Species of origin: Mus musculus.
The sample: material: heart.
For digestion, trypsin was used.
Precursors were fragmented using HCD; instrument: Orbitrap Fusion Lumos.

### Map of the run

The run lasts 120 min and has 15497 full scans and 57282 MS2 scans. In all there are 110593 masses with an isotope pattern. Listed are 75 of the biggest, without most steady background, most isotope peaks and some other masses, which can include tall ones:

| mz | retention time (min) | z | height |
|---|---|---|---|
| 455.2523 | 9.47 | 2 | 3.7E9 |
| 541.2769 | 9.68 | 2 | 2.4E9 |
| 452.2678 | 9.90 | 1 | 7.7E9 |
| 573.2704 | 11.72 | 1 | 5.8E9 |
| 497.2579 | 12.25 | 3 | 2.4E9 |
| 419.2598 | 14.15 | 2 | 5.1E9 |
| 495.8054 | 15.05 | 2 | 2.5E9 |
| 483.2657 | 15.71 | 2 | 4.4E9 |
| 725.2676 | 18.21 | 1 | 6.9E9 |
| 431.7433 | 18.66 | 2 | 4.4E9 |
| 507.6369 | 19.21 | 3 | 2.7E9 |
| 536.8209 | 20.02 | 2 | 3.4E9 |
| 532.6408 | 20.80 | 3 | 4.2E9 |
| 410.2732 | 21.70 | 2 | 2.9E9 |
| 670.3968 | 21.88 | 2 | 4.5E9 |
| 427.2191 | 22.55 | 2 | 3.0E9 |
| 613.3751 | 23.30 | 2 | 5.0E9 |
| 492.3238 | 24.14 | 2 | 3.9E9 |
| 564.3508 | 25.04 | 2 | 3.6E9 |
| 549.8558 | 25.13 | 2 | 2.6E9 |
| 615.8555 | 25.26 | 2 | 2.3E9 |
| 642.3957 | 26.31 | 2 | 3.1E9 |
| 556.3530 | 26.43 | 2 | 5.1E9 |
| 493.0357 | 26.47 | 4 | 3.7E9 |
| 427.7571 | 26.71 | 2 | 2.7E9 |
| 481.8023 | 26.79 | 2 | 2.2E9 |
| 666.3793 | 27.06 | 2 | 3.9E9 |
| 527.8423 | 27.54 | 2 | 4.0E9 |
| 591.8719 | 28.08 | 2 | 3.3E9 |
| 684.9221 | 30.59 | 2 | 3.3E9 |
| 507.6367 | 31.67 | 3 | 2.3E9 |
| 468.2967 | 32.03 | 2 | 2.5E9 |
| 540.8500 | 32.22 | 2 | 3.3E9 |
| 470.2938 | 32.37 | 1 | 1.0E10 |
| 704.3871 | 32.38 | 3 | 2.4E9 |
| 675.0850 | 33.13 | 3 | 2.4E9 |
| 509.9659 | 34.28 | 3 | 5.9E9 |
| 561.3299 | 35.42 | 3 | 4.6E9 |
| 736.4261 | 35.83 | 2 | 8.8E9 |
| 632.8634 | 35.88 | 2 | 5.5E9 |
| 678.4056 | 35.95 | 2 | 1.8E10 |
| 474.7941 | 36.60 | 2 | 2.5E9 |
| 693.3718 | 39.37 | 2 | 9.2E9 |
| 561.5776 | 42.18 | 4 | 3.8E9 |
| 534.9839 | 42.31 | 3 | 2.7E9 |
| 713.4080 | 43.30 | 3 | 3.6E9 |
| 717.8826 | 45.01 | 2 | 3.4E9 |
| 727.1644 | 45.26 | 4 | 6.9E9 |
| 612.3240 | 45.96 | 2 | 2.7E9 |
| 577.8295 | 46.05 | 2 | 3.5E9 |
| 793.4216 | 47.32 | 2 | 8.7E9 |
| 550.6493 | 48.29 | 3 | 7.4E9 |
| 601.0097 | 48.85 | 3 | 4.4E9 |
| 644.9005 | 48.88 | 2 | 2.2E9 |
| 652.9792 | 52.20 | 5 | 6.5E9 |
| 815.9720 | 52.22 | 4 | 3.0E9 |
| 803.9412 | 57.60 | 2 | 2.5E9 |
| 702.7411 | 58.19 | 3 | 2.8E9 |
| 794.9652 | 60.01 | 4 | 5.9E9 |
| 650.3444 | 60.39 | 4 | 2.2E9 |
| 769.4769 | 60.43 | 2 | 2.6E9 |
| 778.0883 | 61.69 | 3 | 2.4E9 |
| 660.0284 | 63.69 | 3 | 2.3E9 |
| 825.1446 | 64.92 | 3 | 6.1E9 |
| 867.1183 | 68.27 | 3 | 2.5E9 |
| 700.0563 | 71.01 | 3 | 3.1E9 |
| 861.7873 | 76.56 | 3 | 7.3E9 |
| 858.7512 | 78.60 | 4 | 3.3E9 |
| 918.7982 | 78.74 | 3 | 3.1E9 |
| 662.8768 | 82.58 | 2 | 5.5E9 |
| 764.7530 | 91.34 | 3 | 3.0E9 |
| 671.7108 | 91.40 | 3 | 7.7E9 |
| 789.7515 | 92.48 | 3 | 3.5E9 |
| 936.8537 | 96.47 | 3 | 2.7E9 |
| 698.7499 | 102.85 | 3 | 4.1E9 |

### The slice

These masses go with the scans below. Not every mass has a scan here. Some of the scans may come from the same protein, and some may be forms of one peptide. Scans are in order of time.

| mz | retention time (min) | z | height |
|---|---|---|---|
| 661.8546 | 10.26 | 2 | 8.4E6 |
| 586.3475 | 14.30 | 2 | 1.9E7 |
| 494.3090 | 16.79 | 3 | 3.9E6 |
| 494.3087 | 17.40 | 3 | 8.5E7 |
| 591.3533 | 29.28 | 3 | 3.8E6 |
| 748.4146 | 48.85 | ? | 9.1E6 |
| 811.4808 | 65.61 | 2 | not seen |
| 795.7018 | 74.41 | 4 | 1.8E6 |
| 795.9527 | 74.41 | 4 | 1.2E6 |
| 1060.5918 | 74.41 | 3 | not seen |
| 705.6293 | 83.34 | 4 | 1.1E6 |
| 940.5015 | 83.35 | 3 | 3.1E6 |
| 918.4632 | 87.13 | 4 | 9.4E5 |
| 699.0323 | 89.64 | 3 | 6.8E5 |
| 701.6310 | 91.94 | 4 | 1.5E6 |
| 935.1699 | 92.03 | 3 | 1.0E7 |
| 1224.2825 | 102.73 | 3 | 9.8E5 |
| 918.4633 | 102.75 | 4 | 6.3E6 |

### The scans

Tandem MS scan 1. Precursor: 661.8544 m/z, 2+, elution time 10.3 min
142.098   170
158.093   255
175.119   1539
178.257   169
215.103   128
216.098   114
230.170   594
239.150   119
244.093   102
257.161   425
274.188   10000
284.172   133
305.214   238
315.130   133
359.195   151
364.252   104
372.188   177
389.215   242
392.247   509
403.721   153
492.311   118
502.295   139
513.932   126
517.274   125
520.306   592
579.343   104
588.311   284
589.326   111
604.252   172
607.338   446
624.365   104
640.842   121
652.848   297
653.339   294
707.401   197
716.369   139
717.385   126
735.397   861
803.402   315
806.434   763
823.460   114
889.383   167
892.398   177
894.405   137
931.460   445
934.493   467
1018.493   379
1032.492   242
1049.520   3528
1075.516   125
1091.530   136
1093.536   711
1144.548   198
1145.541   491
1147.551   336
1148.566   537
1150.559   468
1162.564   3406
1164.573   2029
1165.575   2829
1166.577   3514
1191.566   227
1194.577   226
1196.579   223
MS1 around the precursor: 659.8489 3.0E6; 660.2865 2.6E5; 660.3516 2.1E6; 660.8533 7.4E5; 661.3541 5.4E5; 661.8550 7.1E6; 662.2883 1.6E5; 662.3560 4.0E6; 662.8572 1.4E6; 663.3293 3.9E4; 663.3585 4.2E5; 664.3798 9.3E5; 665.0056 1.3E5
Best hit: [+304.2071]-SERAADDVR - low, 45%
From: Ataxin-7 (Atxn7, Q8R4I1), if the peptide is right
Ion assignments: 158.093 y1-NH3+, 175.119 y1+, 215.103 int DV, 257.161 y2-NH3+, 274.188 y2+, 305.214 intact tag, 364.252 a1+, 372.188 y3-NH3+, 389.215 y3+, 392.247 b1+, 652.848 prec-H2O++, 653.339 prec-NH3++, 931.460 y8+, 934.493 b6+, 1032.492 b7-NH3+, 1049.520 b7+

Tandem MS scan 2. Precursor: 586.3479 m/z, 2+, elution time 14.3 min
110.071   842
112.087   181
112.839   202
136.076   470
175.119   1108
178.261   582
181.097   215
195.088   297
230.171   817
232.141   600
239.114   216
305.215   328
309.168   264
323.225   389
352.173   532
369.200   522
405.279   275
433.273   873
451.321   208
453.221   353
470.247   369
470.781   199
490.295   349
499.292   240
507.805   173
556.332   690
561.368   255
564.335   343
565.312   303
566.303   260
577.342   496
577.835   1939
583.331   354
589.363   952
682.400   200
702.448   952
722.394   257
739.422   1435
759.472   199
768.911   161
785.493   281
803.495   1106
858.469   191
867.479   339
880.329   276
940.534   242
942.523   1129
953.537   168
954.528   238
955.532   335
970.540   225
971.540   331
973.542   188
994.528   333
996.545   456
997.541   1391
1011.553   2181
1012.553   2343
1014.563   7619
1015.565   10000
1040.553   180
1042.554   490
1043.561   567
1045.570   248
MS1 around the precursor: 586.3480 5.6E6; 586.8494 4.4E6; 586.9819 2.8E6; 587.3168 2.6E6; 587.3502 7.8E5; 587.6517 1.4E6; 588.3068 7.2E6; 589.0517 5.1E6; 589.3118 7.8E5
Best hit: [+304.2071]-QGVLTHGR - high, 99%
From: Small ribosomal subunit protein eS6 (Rps6, P62754)
Ion assignments: 110.071 imm(H), 112.087 imm(R-NH3), 175.119 y1+, 232.141 y2+, 305.215 intact tag, 352.173 y3-NH3+, 369.200 y3+, 405.279 a1+, 433.273 b1+, 453.221 y4-NH3+, 470.247 y4+, 470.781 b6++, 490.295 b2+, 499.292 b7++, 561.368 a3+, 566.303 y5-NH3+, 577.342 prec-H2O++, 577.835 prec-NH3++, 583.331 y5+, 589.363 b3+, 682.400 y6+, 702.448 b4+, 722.394 y7-NH3+, 739.422 y7+, 803.495 b5+

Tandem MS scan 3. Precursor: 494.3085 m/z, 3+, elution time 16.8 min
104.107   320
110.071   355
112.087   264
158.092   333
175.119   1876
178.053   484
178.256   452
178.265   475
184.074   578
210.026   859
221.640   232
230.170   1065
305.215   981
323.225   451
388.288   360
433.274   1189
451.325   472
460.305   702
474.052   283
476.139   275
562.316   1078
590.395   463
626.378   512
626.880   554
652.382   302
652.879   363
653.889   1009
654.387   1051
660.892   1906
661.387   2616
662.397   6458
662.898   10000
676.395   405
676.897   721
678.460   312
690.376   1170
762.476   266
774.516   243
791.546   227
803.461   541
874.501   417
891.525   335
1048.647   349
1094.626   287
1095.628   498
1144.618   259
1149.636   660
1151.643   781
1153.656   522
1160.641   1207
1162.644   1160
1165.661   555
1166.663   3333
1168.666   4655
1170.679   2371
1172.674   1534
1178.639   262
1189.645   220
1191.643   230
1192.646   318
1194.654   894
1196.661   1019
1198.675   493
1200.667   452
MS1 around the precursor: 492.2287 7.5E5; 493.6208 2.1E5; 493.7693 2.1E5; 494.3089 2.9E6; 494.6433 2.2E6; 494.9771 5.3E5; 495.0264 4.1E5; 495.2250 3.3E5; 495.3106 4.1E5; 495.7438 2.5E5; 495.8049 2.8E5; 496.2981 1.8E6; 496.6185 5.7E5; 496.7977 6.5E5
Best hit: [+304.2071]-QEQIAK[+304.2071]R - high, 99%
From: Small ribosomal subunit protein eS6 (Rps6, P62754)
Ion assignments: 112.087 imm(R-NH3), 158.092 y1-NH3+, 175.119 y1+, 305.215 intact tag, 433.274 b1+, 460.305 y5++, 562.316 b2+, 590.395 y2-NH3+, 678.460 y3+, 690.376 b3+, 774.516 y4-NH3+, 791.546 y4+, 803.461 b4+, 874.501 b5+, 1048.647 y6+

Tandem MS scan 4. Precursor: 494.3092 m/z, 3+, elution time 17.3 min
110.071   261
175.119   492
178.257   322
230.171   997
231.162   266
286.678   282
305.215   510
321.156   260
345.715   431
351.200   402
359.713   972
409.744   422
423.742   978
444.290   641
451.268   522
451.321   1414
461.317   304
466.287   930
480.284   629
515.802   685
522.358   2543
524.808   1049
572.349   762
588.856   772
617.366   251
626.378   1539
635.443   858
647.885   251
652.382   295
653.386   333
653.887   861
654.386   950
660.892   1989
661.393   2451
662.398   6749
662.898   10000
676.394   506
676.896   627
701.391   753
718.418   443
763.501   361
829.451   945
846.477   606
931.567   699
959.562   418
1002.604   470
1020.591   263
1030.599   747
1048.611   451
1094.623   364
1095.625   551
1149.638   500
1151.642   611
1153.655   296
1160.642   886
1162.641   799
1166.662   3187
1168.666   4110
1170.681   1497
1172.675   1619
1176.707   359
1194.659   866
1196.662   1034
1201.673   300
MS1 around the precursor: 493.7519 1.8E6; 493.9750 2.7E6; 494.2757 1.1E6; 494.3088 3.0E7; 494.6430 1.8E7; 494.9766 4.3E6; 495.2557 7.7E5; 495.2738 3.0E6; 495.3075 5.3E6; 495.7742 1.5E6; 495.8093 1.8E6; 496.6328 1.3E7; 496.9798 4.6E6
Best hit: [+304.2071]-RQEQIAK[+304.2071] - high, 99%
From: Small ribosomal subunit protein eS6 (Rps6, P62754)
Ion assignments: 231.162 b1++, 286.678 b2-NH3++, 305.215 intact tag, 351.200 b3-NH3++, 359.713 b3++, 423.742 b4++, 451.321 y1+, 461.317 b1+, 480.284 b5++, 515.802 b6++, 522.358 y2+, 572.349 b2-NH3+, 635.443 y3+, 701.391 b3-NH3+, 718.418 b3+, 763.501 y4+, 829.451 b4-NH3+, 846.477 b4+, 931.567 a5+, 959.562 b5+, 1002.604 a6+, 1030.599 b6+

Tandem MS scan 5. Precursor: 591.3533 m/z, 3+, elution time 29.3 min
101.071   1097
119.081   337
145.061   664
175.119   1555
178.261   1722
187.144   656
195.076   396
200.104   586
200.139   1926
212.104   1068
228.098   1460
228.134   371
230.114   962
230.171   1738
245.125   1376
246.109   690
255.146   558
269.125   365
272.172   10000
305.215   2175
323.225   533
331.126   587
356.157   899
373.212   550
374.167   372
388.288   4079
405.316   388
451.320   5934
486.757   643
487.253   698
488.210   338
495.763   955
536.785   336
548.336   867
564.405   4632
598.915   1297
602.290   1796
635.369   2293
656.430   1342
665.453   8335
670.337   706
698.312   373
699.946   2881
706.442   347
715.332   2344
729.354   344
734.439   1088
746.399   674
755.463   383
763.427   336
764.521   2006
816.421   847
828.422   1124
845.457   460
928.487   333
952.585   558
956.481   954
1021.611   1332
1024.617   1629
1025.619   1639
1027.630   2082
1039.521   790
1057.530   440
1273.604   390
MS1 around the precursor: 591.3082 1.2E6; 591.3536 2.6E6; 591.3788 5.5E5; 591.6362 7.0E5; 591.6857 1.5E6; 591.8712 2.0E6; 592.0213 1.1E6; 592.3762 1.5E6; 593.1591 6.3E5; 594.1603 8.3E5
Best hit: SGTQSDK[+304.2071]VTLK[+304.2071] - high, 99%
From: Vigilin (Hdlbp, Q8VDJ3)
Ion assignments: 101.071 imm(Q), 145.061 b2+, 228.098 b3-H2O+, 246.109 b3+, 305.215 intact tag, 331.126 int QSD, 356.157 b4-H2O+, 374.167 b4+, 451.320 y1+, 495.763 b7-H2O++, 564.405 y2+, 598.915 y5++, 635.369 int SDK[+304.2071], 656.430 y6++, 665.453 y3+, 699.946 y7++, 734.439 int SDK[+304.2071]V, 755.463 y8-NH3++, 763.427 int QSDK[+304.2071], 764.521 y4+

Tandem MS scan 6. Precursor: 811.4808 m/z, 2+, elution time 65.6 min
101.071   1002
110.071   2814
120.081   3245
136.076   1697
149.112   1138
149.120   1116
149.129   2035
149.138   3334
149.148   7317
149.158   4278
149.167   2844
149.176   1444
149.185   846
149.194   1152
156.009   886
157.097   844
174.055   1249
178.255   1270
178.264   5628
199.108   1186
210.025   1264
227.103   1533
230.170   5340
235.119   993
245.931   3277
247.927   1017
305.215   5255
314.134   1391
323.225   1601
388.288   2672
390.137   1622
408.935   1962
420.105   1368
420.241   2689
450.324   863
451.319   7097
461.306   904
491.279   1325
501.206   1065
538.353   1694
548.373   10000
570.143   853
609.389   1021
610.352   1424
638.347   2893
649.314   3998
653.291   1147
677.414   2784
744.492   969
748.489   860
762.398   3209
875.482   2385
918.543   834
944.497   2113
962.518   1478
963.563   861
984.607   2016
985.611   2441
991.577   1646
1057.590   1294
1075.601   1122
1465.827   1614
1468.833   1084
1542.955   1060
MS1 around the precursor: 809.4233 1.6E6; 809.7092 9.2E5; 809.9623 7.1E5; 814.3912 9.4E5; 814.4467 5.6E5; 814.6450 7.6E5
Best hit: [+304.2071]-DAFPPLPEK[+304.2071] - low, 45%
From: Vigilin (Hdlbp, Q8VDJ3), if the peptide is right
Ion assignments: 120.081 imm(F), 305.215 intact tag, 420.241 b1+, 451.319 y1+, 491.279 b2+, 610.352 a3+, 638.347 b3+, 677.414 y3+, 984.607 y6+, 985.611 y6+ isotope
Apparently also in the isolation window: [+304.2071]-DNDLISLPK[+304.2071] (2+), giving 548.373 y2+, 649.314 b3+, 748.489 y4+, 762.398 b4+, 875.482 b5+, 1075.601 b7+

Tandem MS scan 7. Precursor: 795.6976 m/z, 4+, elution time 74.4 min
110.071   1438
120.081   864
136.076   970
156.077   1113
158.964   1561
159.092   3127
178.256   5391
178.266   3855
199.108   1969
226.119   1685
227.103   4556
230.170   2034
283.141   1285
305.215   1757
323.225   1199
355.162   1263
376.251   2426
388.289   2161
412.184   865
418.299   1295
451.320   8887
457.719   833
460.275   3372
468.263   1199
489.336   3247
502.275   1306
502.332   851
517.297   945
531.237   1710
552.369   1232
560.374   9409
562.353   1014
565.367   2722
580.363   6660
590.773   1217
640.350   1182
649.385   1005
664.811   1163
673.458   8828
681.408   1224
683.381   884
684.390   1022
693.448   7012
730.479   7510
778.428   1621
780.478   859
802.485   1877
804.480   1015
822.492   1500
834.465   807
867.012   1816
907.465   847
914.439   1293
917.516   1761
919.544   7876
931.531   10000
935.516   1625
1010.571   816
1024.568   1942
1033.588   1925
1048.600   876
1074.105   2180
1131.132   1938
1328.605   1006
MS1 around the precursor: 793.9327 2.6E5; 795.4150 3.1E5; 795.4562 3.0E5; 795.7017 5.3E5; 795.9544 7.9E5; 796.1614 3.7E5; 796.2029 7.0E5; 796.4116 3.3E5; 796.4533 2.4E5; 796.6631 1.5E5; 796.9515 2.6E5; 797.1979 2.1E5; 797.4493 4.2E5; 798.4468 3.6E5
Best hit: [+304.2071]-ALAIGPQESK[+304.2071]EEWVNPELEK[+304.2071] - high, 99%
From: Rab11 family-interacting protein 5 (Rab11fip5, Q6ZQ33)
Ion assignments: 159.092 imm(W), 199.108 int PE-CO, 226.119 int PQ, 227.103 int PE, 283.141 int GPQ, 305.215 intact tag, 355.162 int PQE, 376.251 b1+, 412.184 int GPQE, 451.320 y1+, 460.275 y5++, 489.336 b2+, 517.297 y6++, 560.374 b3+, 562.353 y2-H2O+, 580.363 y2+, 649.385 int ESK[+304.2071], 673.458 b4+, 693.448 y3+, 730.479 b5+, 778.428 int ESK[+304.2071]E, 802.485 b10++, 804.480 y4-H2O+, 822.492 y4+, 867.012 b11++, 919.544 y5+, 931.531 b12++, 935.516 y19+++, 1024.568 b13++, 1033.588 y6+, 1074.105 b14++, 1131.132 b15++

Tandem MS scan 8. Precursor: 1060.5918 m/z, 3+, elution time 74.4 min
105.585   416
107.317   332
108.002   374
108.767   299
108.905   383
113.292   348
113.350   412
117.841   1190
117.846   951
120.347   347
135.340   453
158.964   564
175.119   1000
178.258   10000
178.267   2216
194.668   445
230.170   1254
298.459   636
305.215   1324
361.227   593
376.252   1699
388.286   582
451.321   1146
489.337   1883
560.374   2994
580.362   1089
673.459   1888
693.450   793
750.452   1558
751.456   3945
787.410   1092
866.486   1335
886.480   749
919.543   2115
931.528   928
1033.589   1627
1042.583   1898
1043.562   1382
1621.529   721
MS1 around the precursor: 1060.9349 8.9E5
Same neutral mass as scan 7, at another charge and at about the same time. The peaks in common include scan 7's b3+, b4+, b12++, y1+, y2+, y3+, y5+ and y6+.
Best hit: [+304.2071]-ALAIGPQESK[+304.2071]EEWVNPELEK[+304.2071] - fairly high, 90%
From: Rab11 family-interacting protein 5 (Rab11fip5, Q6ZQ33)
Ion assignments: 305.215 intact tag, 376.252 b1+, 451.321 y1+, 489.337 b2+, 560.374 b3+, 580.362 y2+, 673.459 b4+, 693.450 y3+, 919.543 y5+, 931.528 b12++, 1033.589 y6+

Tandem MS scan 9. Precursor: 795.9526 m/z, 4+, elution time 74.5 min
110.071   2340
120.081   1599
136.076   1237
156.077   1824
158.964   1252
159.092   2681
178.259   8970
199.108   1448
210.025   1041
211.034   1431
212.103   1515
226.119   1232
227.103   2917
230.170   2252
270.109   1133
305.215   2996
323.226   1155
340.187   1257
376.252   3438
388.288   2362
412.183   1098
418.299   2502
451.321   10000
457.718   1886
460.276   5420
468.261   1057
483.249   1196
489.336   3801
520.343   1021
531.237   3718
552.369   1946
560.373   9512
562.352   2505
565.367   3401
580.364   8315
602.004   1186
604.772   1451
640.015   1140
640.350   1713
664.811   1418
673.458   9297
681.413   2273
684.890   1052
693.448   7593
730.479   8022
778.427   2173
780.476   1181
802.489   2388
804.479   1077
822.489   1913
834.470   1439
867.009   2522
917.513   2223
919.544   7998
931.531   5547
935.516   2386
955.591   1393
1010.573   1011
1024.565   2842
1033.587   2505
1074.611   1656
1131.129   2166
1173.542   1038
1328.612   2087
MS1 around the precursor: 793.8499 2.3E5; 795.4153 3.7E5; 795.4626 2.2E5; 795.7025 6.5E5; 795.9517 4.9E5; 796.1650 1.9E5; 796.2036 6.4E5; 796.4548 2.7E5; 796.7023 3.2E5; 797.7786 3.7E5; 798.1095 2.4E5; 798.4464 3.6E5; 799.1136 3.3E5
Best hit: [+304.2071]-ALAIGPQESK[+304.2071]EEWVNPELEK[+304.2071] selected as M+1 - high, 99%
From: Rab11 family-interacting protein 5 (Rab11fip5, Q6ZQ33)
Ion assignments: 159.092 imm(W), 199.108 int PE-CO, 212.103 int NP, 226.119 int PQ, 227.103 int PE, 305.215 intact tag, 340.187 int PEL, 376.252 b1+, 412.183 int GPQE, 451.321 y1+, 460.276 y5++, 489.336 b2+, 520.343 int SK[+304.2071], 560.373 b3+, 562.352 y2-H2O+, 580.364 y2+, 673.458 b4+, 693.448 y3+, 730.479 b5+, 778.427 int ESK[+304.2071]E, 802.489 b10++, 804.479 y4-H2O+, 822.489 y4+, 867.009 b11++, 919.544 y5+, 931.531 b12++, 935.516 y19+++, 955.591 b7+, 1024.565 b13++, 1033.587 y6+, 1131.129 b15++

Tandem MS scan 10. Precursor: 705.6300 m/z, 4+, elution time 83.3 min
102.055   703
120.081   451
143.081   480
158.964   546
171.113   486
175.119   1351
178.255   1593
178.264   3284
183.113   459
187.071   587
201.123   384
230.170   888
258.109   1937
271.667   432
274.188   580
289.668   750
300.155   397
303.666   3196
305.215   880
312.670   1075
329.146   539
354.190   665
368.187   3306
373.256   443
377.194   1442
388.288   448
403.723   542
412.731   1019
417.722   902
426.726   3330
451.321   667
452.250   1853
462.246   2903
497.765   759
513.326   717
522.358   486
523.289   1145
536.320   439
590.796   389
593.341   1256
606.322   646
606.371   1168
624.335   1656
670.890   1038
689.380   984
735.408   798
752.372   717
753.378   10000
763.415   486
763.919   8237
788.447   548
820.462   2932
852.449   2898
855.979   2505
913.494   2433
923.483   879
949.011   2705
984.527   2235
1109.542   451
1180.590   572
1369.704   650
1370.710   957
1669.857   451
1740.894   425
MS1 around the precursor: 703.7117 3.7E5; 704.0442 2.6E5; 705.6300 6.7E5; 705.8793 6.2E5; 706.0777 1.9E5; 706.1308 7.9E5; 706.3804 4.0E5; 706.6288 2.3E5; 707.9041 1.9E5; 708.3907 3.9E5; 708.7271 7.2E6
Best hit: [+304.2071]-M[+15.9949]ATEVAADALGEEWK[+304.2071]GYVVR - high, 99%
From: Small ribosomal subunit protein eS6 (Rps6, P62754)
Ion assignments: 102.055 imm(E), 143.081 int AA, 171.113 int VA, 175.119 y1+, 187.071 int AD, 258.109 int AAD, 274.188 y2+, 300.155 int EVA, 305.215 intact tag, 329.146 int AADA, 373.256 y3+, 452.250 b1+, 513.326 y6++, 523.289 b2+, 536.320 y4+, 593.341 y5+, 606.322 b3-H2O+, 606.371 y7++, 624.335 b3+, 670.890 y8++, 689.380 b4-CH4SO+, 735.408 y9++, 753.378 b4+, 763.919 y10++, 788.447 b5-CH4SO+, 820.462 y11++, 852.449 b5+, 855.979 y12++, 913.494 y13++, 923.483 b6+, 949.011 y14++, 984.527 y15++, 1109.542 b8+, 1180.590 b9+

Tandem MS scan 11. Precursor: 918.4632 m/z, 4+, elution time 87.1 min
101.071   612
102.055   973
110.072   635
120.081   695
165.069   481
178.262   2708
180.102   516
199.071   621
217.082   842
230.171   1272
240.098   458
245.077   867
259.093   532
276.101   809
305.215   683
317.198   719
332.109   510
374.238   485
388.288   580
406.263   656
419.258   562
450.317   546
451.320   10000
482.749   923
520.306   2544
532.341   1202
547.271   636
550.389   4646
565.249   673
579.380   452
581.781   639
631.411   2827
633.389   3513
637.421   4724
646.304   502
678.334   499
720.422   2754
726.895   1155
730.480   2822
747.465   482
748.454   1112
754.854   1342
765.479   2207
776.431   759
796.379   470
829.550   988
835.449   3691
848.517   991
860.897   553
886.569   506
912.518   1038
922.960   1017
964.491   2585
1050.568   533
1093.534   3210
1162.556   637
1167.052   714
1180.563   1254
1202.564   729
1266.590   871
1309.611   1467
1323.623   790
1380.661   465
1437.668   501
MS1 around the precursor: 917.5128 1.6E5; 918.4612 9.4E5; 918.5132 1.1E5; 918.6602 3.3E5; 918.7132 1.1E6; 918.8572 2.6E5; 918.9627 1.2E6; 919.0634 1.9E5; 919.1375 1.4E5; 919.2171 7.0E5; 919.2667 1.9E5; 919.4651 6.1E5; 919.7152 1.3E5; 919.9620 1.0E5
Best hit: [+304.2071]-TNISDEESEQATEMLVHNAQNLM[+15.9949]QSVK[+304.2071] - high, 99%
From: Vinculin (Vcl, Q64727)
Ion assignments: 101.071 imm(Q), 102.055 imm(E), 110.072 imm(H), 199.071 int ES-H2O, 217.082 int ES, 245.077 int DE, 259.093 int EE, 276.101 int M[+15.9949]Q, 305.215 intact tag, 332.109 int SDE, 374.238 y4-H2O++, 406.263 b1+, 451.320 y1+, 520.306 b2+, 550.389 y2+, 633.389 b3+, 637.421 y3+, 720.422 b4+, 726.895 y10++, 747.465 y4-H2O+, 748.454 y4-NH3+, 765.479 y4+, 835.449 b5+, 848.517 y5-CH4SO+, 912.518 y5+, 964.491 b6+, 1093.534 b7+, 1162.556 b8-H2O+, 1167.052 b18++, 1180.563 b8+, 1202.564 b19++, 1266.590 b20++, 1309.611 b9+, 1323.623 b21++, 1437.668 b10+

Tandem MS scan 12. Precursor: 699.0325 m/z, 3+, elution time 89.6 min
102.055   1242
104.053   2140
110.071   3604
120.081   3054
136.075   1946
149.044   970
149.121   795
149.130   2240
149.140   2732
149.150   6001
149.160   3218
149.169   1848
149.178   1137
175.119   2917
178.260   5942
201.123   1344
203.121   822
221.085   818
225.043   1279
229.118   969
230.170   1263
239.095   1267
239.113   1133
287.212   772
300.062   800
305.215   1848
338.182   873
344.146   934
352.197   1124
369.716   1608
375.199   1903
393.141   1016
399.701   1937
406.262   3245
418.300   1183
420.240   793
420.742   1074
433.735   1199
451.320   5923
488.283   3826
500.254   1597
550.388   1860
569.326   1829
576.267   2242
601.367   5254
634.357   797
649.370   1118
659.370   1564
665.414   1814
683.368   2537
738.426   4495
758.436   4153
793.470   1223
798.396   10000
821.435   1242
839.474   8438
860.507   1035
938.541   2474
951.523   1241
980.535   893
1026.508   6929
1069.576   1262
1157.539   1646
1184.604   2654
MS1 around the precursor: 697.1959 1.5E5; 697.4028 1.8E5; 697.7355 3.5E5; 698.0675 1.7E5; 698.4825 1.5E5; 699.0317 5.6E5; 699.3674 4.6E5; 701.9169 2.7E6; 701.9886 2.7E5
Best hit: [+304.2071]-TYNDIDMVTHLLAER - high, 99%
From: Trafficking protein, kinesin binding 2 (Trak2, Q6P9N8)
Ion assignments: 102.055 imm(E), 104.053 imm(M), 110.071 imm(H), 136.075 imm(Y), 175.119 y1+, 201.123 int VT, 229.118 int DI, 239.113 int TH, 305.215 intact tag, 338.182 int VTH, 344.146 int DID, 352.197 int THL, 369.716 y6++, 375.199 y3+, 393.141 int YND, 406.262 b1+, 420.240 y7++, 488.283 y4+, 569.326 b2+, 601.367 y5+, 683.368 b3+, 738.426 y6+, 798.396 b4+, 839.474 y7+, 938.541 y8+, 1026.508 b6+, 1069.576 y9+, 1157.539 b7+, 1184.604 y10+

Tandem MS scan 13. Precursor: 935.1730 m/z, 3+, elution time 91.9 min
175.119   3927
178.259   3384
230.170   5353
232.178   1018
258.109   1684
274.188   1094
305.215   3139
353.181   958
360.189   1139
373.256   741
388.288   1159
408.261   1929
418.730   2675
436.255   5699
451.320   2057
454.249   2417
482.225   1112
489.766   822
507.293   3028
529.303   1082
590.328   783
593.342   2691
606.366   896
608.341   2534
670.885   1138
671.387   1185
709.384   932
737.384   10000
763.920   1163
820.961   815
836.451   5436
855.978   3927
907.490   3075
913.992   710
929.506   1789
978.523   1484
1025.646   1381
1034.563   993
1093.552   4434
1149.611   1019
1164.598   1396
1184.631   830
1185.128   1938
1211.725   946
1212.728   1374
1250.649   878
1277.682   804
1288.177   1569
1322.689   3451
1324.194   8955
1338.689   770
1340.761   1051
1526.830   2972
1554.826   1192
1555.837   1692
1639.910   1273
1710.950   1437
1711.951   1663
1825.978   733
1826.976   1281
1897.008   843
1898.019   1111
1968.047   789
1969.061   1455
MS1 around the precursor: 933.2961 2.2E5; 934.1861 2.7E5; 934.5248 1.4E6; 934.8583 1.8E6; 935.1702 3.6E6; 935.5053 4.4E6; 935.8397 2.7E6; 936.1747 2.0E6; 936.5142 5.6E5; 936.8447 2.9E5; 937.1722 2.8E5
Relative to scan 10, the neutral mass is about 15.99 Da lighter. Recurring here: scan 10's y1+, y2+, y3+, y5+, y7++, y8++, y10++ and y12++. Moved by the same mass: scan 10's b1+ to 436.255, b2+ to 507.293, b3+ to 608.341, b4+ to 737.384, b5+ to 836.451.
Best hit: [+304.2071]-MATEVAADALGEEWK[+304.2071]GYVVR - high, 99%
From: Small ribosomal subunit protein eS6 (Rps6, P62754)
Ion assignments: 175.119 y1+, 258.109 int AAD, 274.188 y2+, 305.215 intact tag, 373.256 y3+, 408.261 a1+, 436.255 b1+, 507.293 b2+, 590.328 b3-H2O+, 593.342 y5+, 606.366 y7++, 608.341 b3+, 670.885 y8++, 671.387 y8++ isotope, 709.384 a4+, 737.384 b4+, 763.920 y10++, 836.451 b5+, 855.978 y12++, 907.490 b6+, 978.523 b7+, 1025.646 y6+, 1093.552 b8+, 1164.598 b9+, 1184.631 y19++, 1185.128 y19++ isotope, 1211.725 y7+, 1212.728 y7+ isotope, 1277.682 b10+, 1340.761 y8+, 1526.830 y10+, 1639.910 y11+, 1710.950 y12+, 1711.951 y12+ isotope, 1825.978 y13+, 1826.976 y13+ isotope, 1897.008 y14+, 1898.019 y14+ isotope, 1968.047 y15+, 1969.061 y15+ isotope

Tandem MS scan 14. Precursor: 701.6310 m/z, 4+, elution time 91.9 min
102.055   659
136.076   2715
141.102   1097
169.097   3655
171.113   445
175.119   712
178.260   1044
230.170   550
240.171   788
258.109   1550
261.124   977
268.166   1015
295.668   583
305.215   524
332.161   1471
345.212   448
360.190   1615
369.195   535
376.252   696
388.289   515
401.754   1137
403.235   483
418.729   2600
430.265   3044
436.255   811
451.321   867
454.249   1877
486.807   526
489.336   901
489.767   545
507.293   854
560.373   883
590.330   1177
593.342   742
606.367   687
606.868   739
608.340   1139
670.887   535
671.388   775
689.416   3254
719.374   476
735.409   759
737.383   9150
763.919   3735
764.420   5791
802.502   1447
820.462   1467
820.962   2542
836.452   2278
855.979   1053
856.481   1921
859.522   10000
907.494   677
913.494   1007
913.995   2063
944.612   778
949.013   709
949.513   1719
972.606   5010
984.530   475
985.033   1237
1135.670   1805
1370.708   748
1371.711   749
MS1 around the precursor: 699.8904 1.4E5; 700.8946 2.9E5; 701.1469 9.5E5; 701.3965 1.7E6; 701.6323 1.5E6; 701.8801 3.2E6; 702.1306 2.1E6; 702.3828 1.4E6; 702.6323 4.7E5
The same neutral mass as scan 13, in a different charge state and at about the same time. Shared peaks include scan 13's b5+, b6+, y1+, y5+, y7++, y8++, y10++ and y12++.
Best hit: [+304.2071]-MATEVAADALGEEWK[+304.2071]GYVVR - high, 99%
From: Small ribosomal subunit protein eS6 (Rps6, P62754)
Ion assignments: 102.055 imm(E), 136.076 imm(Y), 175.119 y1+, 258.109 int AAD, 305.215 intact tag, 436.255 b1+, 507.293 b2+, 590.330 b3-H2O+, 593.342 y5+, 606.367 y7++, 606.868 y7++ isotope, 608.340 b3+, 670.887 y8++, 671.388 y8++ isotope, 719.374 b4-H2O+, 735.409 y9++, 737.383 b4+, 763.919 y10++, 764.420 y10++ isotope, 820.462 y11++, 820.962 y11++ isotope, 836.452 b5+, 855.979 y12++, 856.481 y12++ isotope, 907.494 b6+, 913.494 y13++, 913.995 y13++ isotope, 949.013 y14++, 984.530 y15++

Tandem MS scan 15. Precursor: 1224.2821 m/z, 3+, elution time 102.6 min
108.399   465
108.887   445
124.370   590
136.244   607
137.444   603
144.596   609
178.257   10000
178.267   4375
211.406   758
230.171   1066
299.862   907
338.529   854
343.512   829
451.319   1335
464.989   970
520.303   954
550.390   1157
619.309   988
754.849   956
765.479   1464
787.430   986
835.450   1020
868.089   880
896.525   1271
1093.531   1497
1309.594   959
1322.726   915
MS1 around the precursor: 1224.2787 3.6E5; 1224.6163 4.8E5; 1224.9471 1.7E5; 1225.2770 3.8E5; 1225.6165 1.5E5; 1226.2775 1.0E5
Same neutral mass as scan 11, in a different charge state, but 16 min later. A modification may sit on another residue here, which would move the fragments between the two sites. Shared peaks include that scan's b2+, b5+, b7+, b9+, y1+, y2+ and y4+.
Best hit: [+304.2071]-TNISDEESEQATEM[+15.9949]LVHNAQNLMQSVK[+304.2071] - fairly high, 90%
From: Vinculin (Vcl, Q64727)
Ion assignments: 451.319 y1+, 520.303 b2+, 550.390 y2+, 765.479 y4+, 787.430 y11++, 835.450 b5+, 896.525 y5+, 1093.531 b7+, 1309.594 b9+, 1322.726 y9+

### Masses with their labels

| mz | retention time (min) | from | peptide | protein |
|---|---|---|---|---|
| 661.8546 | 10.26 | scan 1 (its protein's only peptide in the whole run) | [+304.2071]-SERAADDVR (only a guess) | Atxn7, if the peptide is right (rests on one peptide) |
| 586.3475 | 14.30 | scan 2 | [+304.2071]-QGVLTHGR | Rps6 |
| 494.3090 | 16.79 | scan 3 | [+304.2071]-QEQIAK[+304.2071]R | Rps6 |
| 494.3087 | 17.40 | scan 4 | [+304.2071]-RQEQIAK[+304.2071] | Rps6 |
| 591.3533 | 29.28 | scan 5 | SGTQSDK[+304.2071]VTLK[+304.2071] | Hdlbp |
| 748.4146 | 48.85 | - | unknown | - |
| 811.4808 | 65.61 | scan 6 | [+304.2071]-DAFPPLPEK[+304.2071] (only a guess) | Hdlbp, if the peptide is right |
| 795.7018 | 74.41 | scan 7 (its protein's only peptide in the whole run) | [+304.2071]-ALAIGPQESK[+304.2071]EEWVNPELEK[+304.2071] | Rab11fip5 (rests on one peptide) |
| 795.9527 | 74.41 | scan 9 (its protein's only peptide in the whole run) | [+304.2071]-ALAIGPQESK[+304.2071]EEWVNPELEK[+304.2071] selected as M+1 | Rab11fip5 (rests on one peptide) |
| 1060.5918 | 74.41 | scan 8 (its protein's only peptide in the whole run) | [+304.2071]-ALAIGPQESK[+304.2071]EEWVNPELEK[+304.2071] | Rab11fip5 (rests on one peptide) |
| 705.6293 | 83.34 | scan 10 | [+304.2071]-M[+15.9949]ATEVAADALGEEWK[+304.2071]GYVVR | Rps6 |
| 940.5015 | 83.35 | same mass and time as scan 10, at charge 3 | [+304.2071]-M[+15.9949]ATEVAADALGEEWK[+304.2071]GYVVR | Rps6 |
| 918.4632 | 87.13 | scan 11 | [+304.2071]-TNISDEESEQATEMLVHNAQNLM[+15.9949]QSVK[+304.2071] | Vcl |
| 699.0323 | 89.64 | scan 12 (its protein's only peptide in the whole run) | [+304.2071]-TYNDIDMVTHLLAER | Trak2 (rests on one peptide) |
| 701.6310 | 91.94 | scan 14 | [+304.2071]-MATEVAADALGEEWK[+304.2071]GYVVR | Rps6 |
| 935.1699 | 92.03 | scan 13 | [+304.2071]-MATEVAADALGEEWK[+304.2071]GYVVR | Rps6 |
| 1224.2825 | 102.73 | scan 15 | [+304.2071]-TNISDEESEQATEM[+15.9949]LVHNAQNLMQSVK[+304.2071] | Vcl |
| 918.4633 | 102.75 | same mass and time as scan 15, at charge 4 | [+304.2071]-TNISDEESEQATEM[+15.9949]LVHNAQNLMQSVK[+304.2071] | Vcl |

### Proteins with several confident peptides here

- Scans 2, 3, 4, 10, 13 and 14: 4 peptides of Small ribosomal subunit protein eS6 (Rps6, P62754). These scans cover residues 32-51, 65-72 and 224-231 of its 249 residues.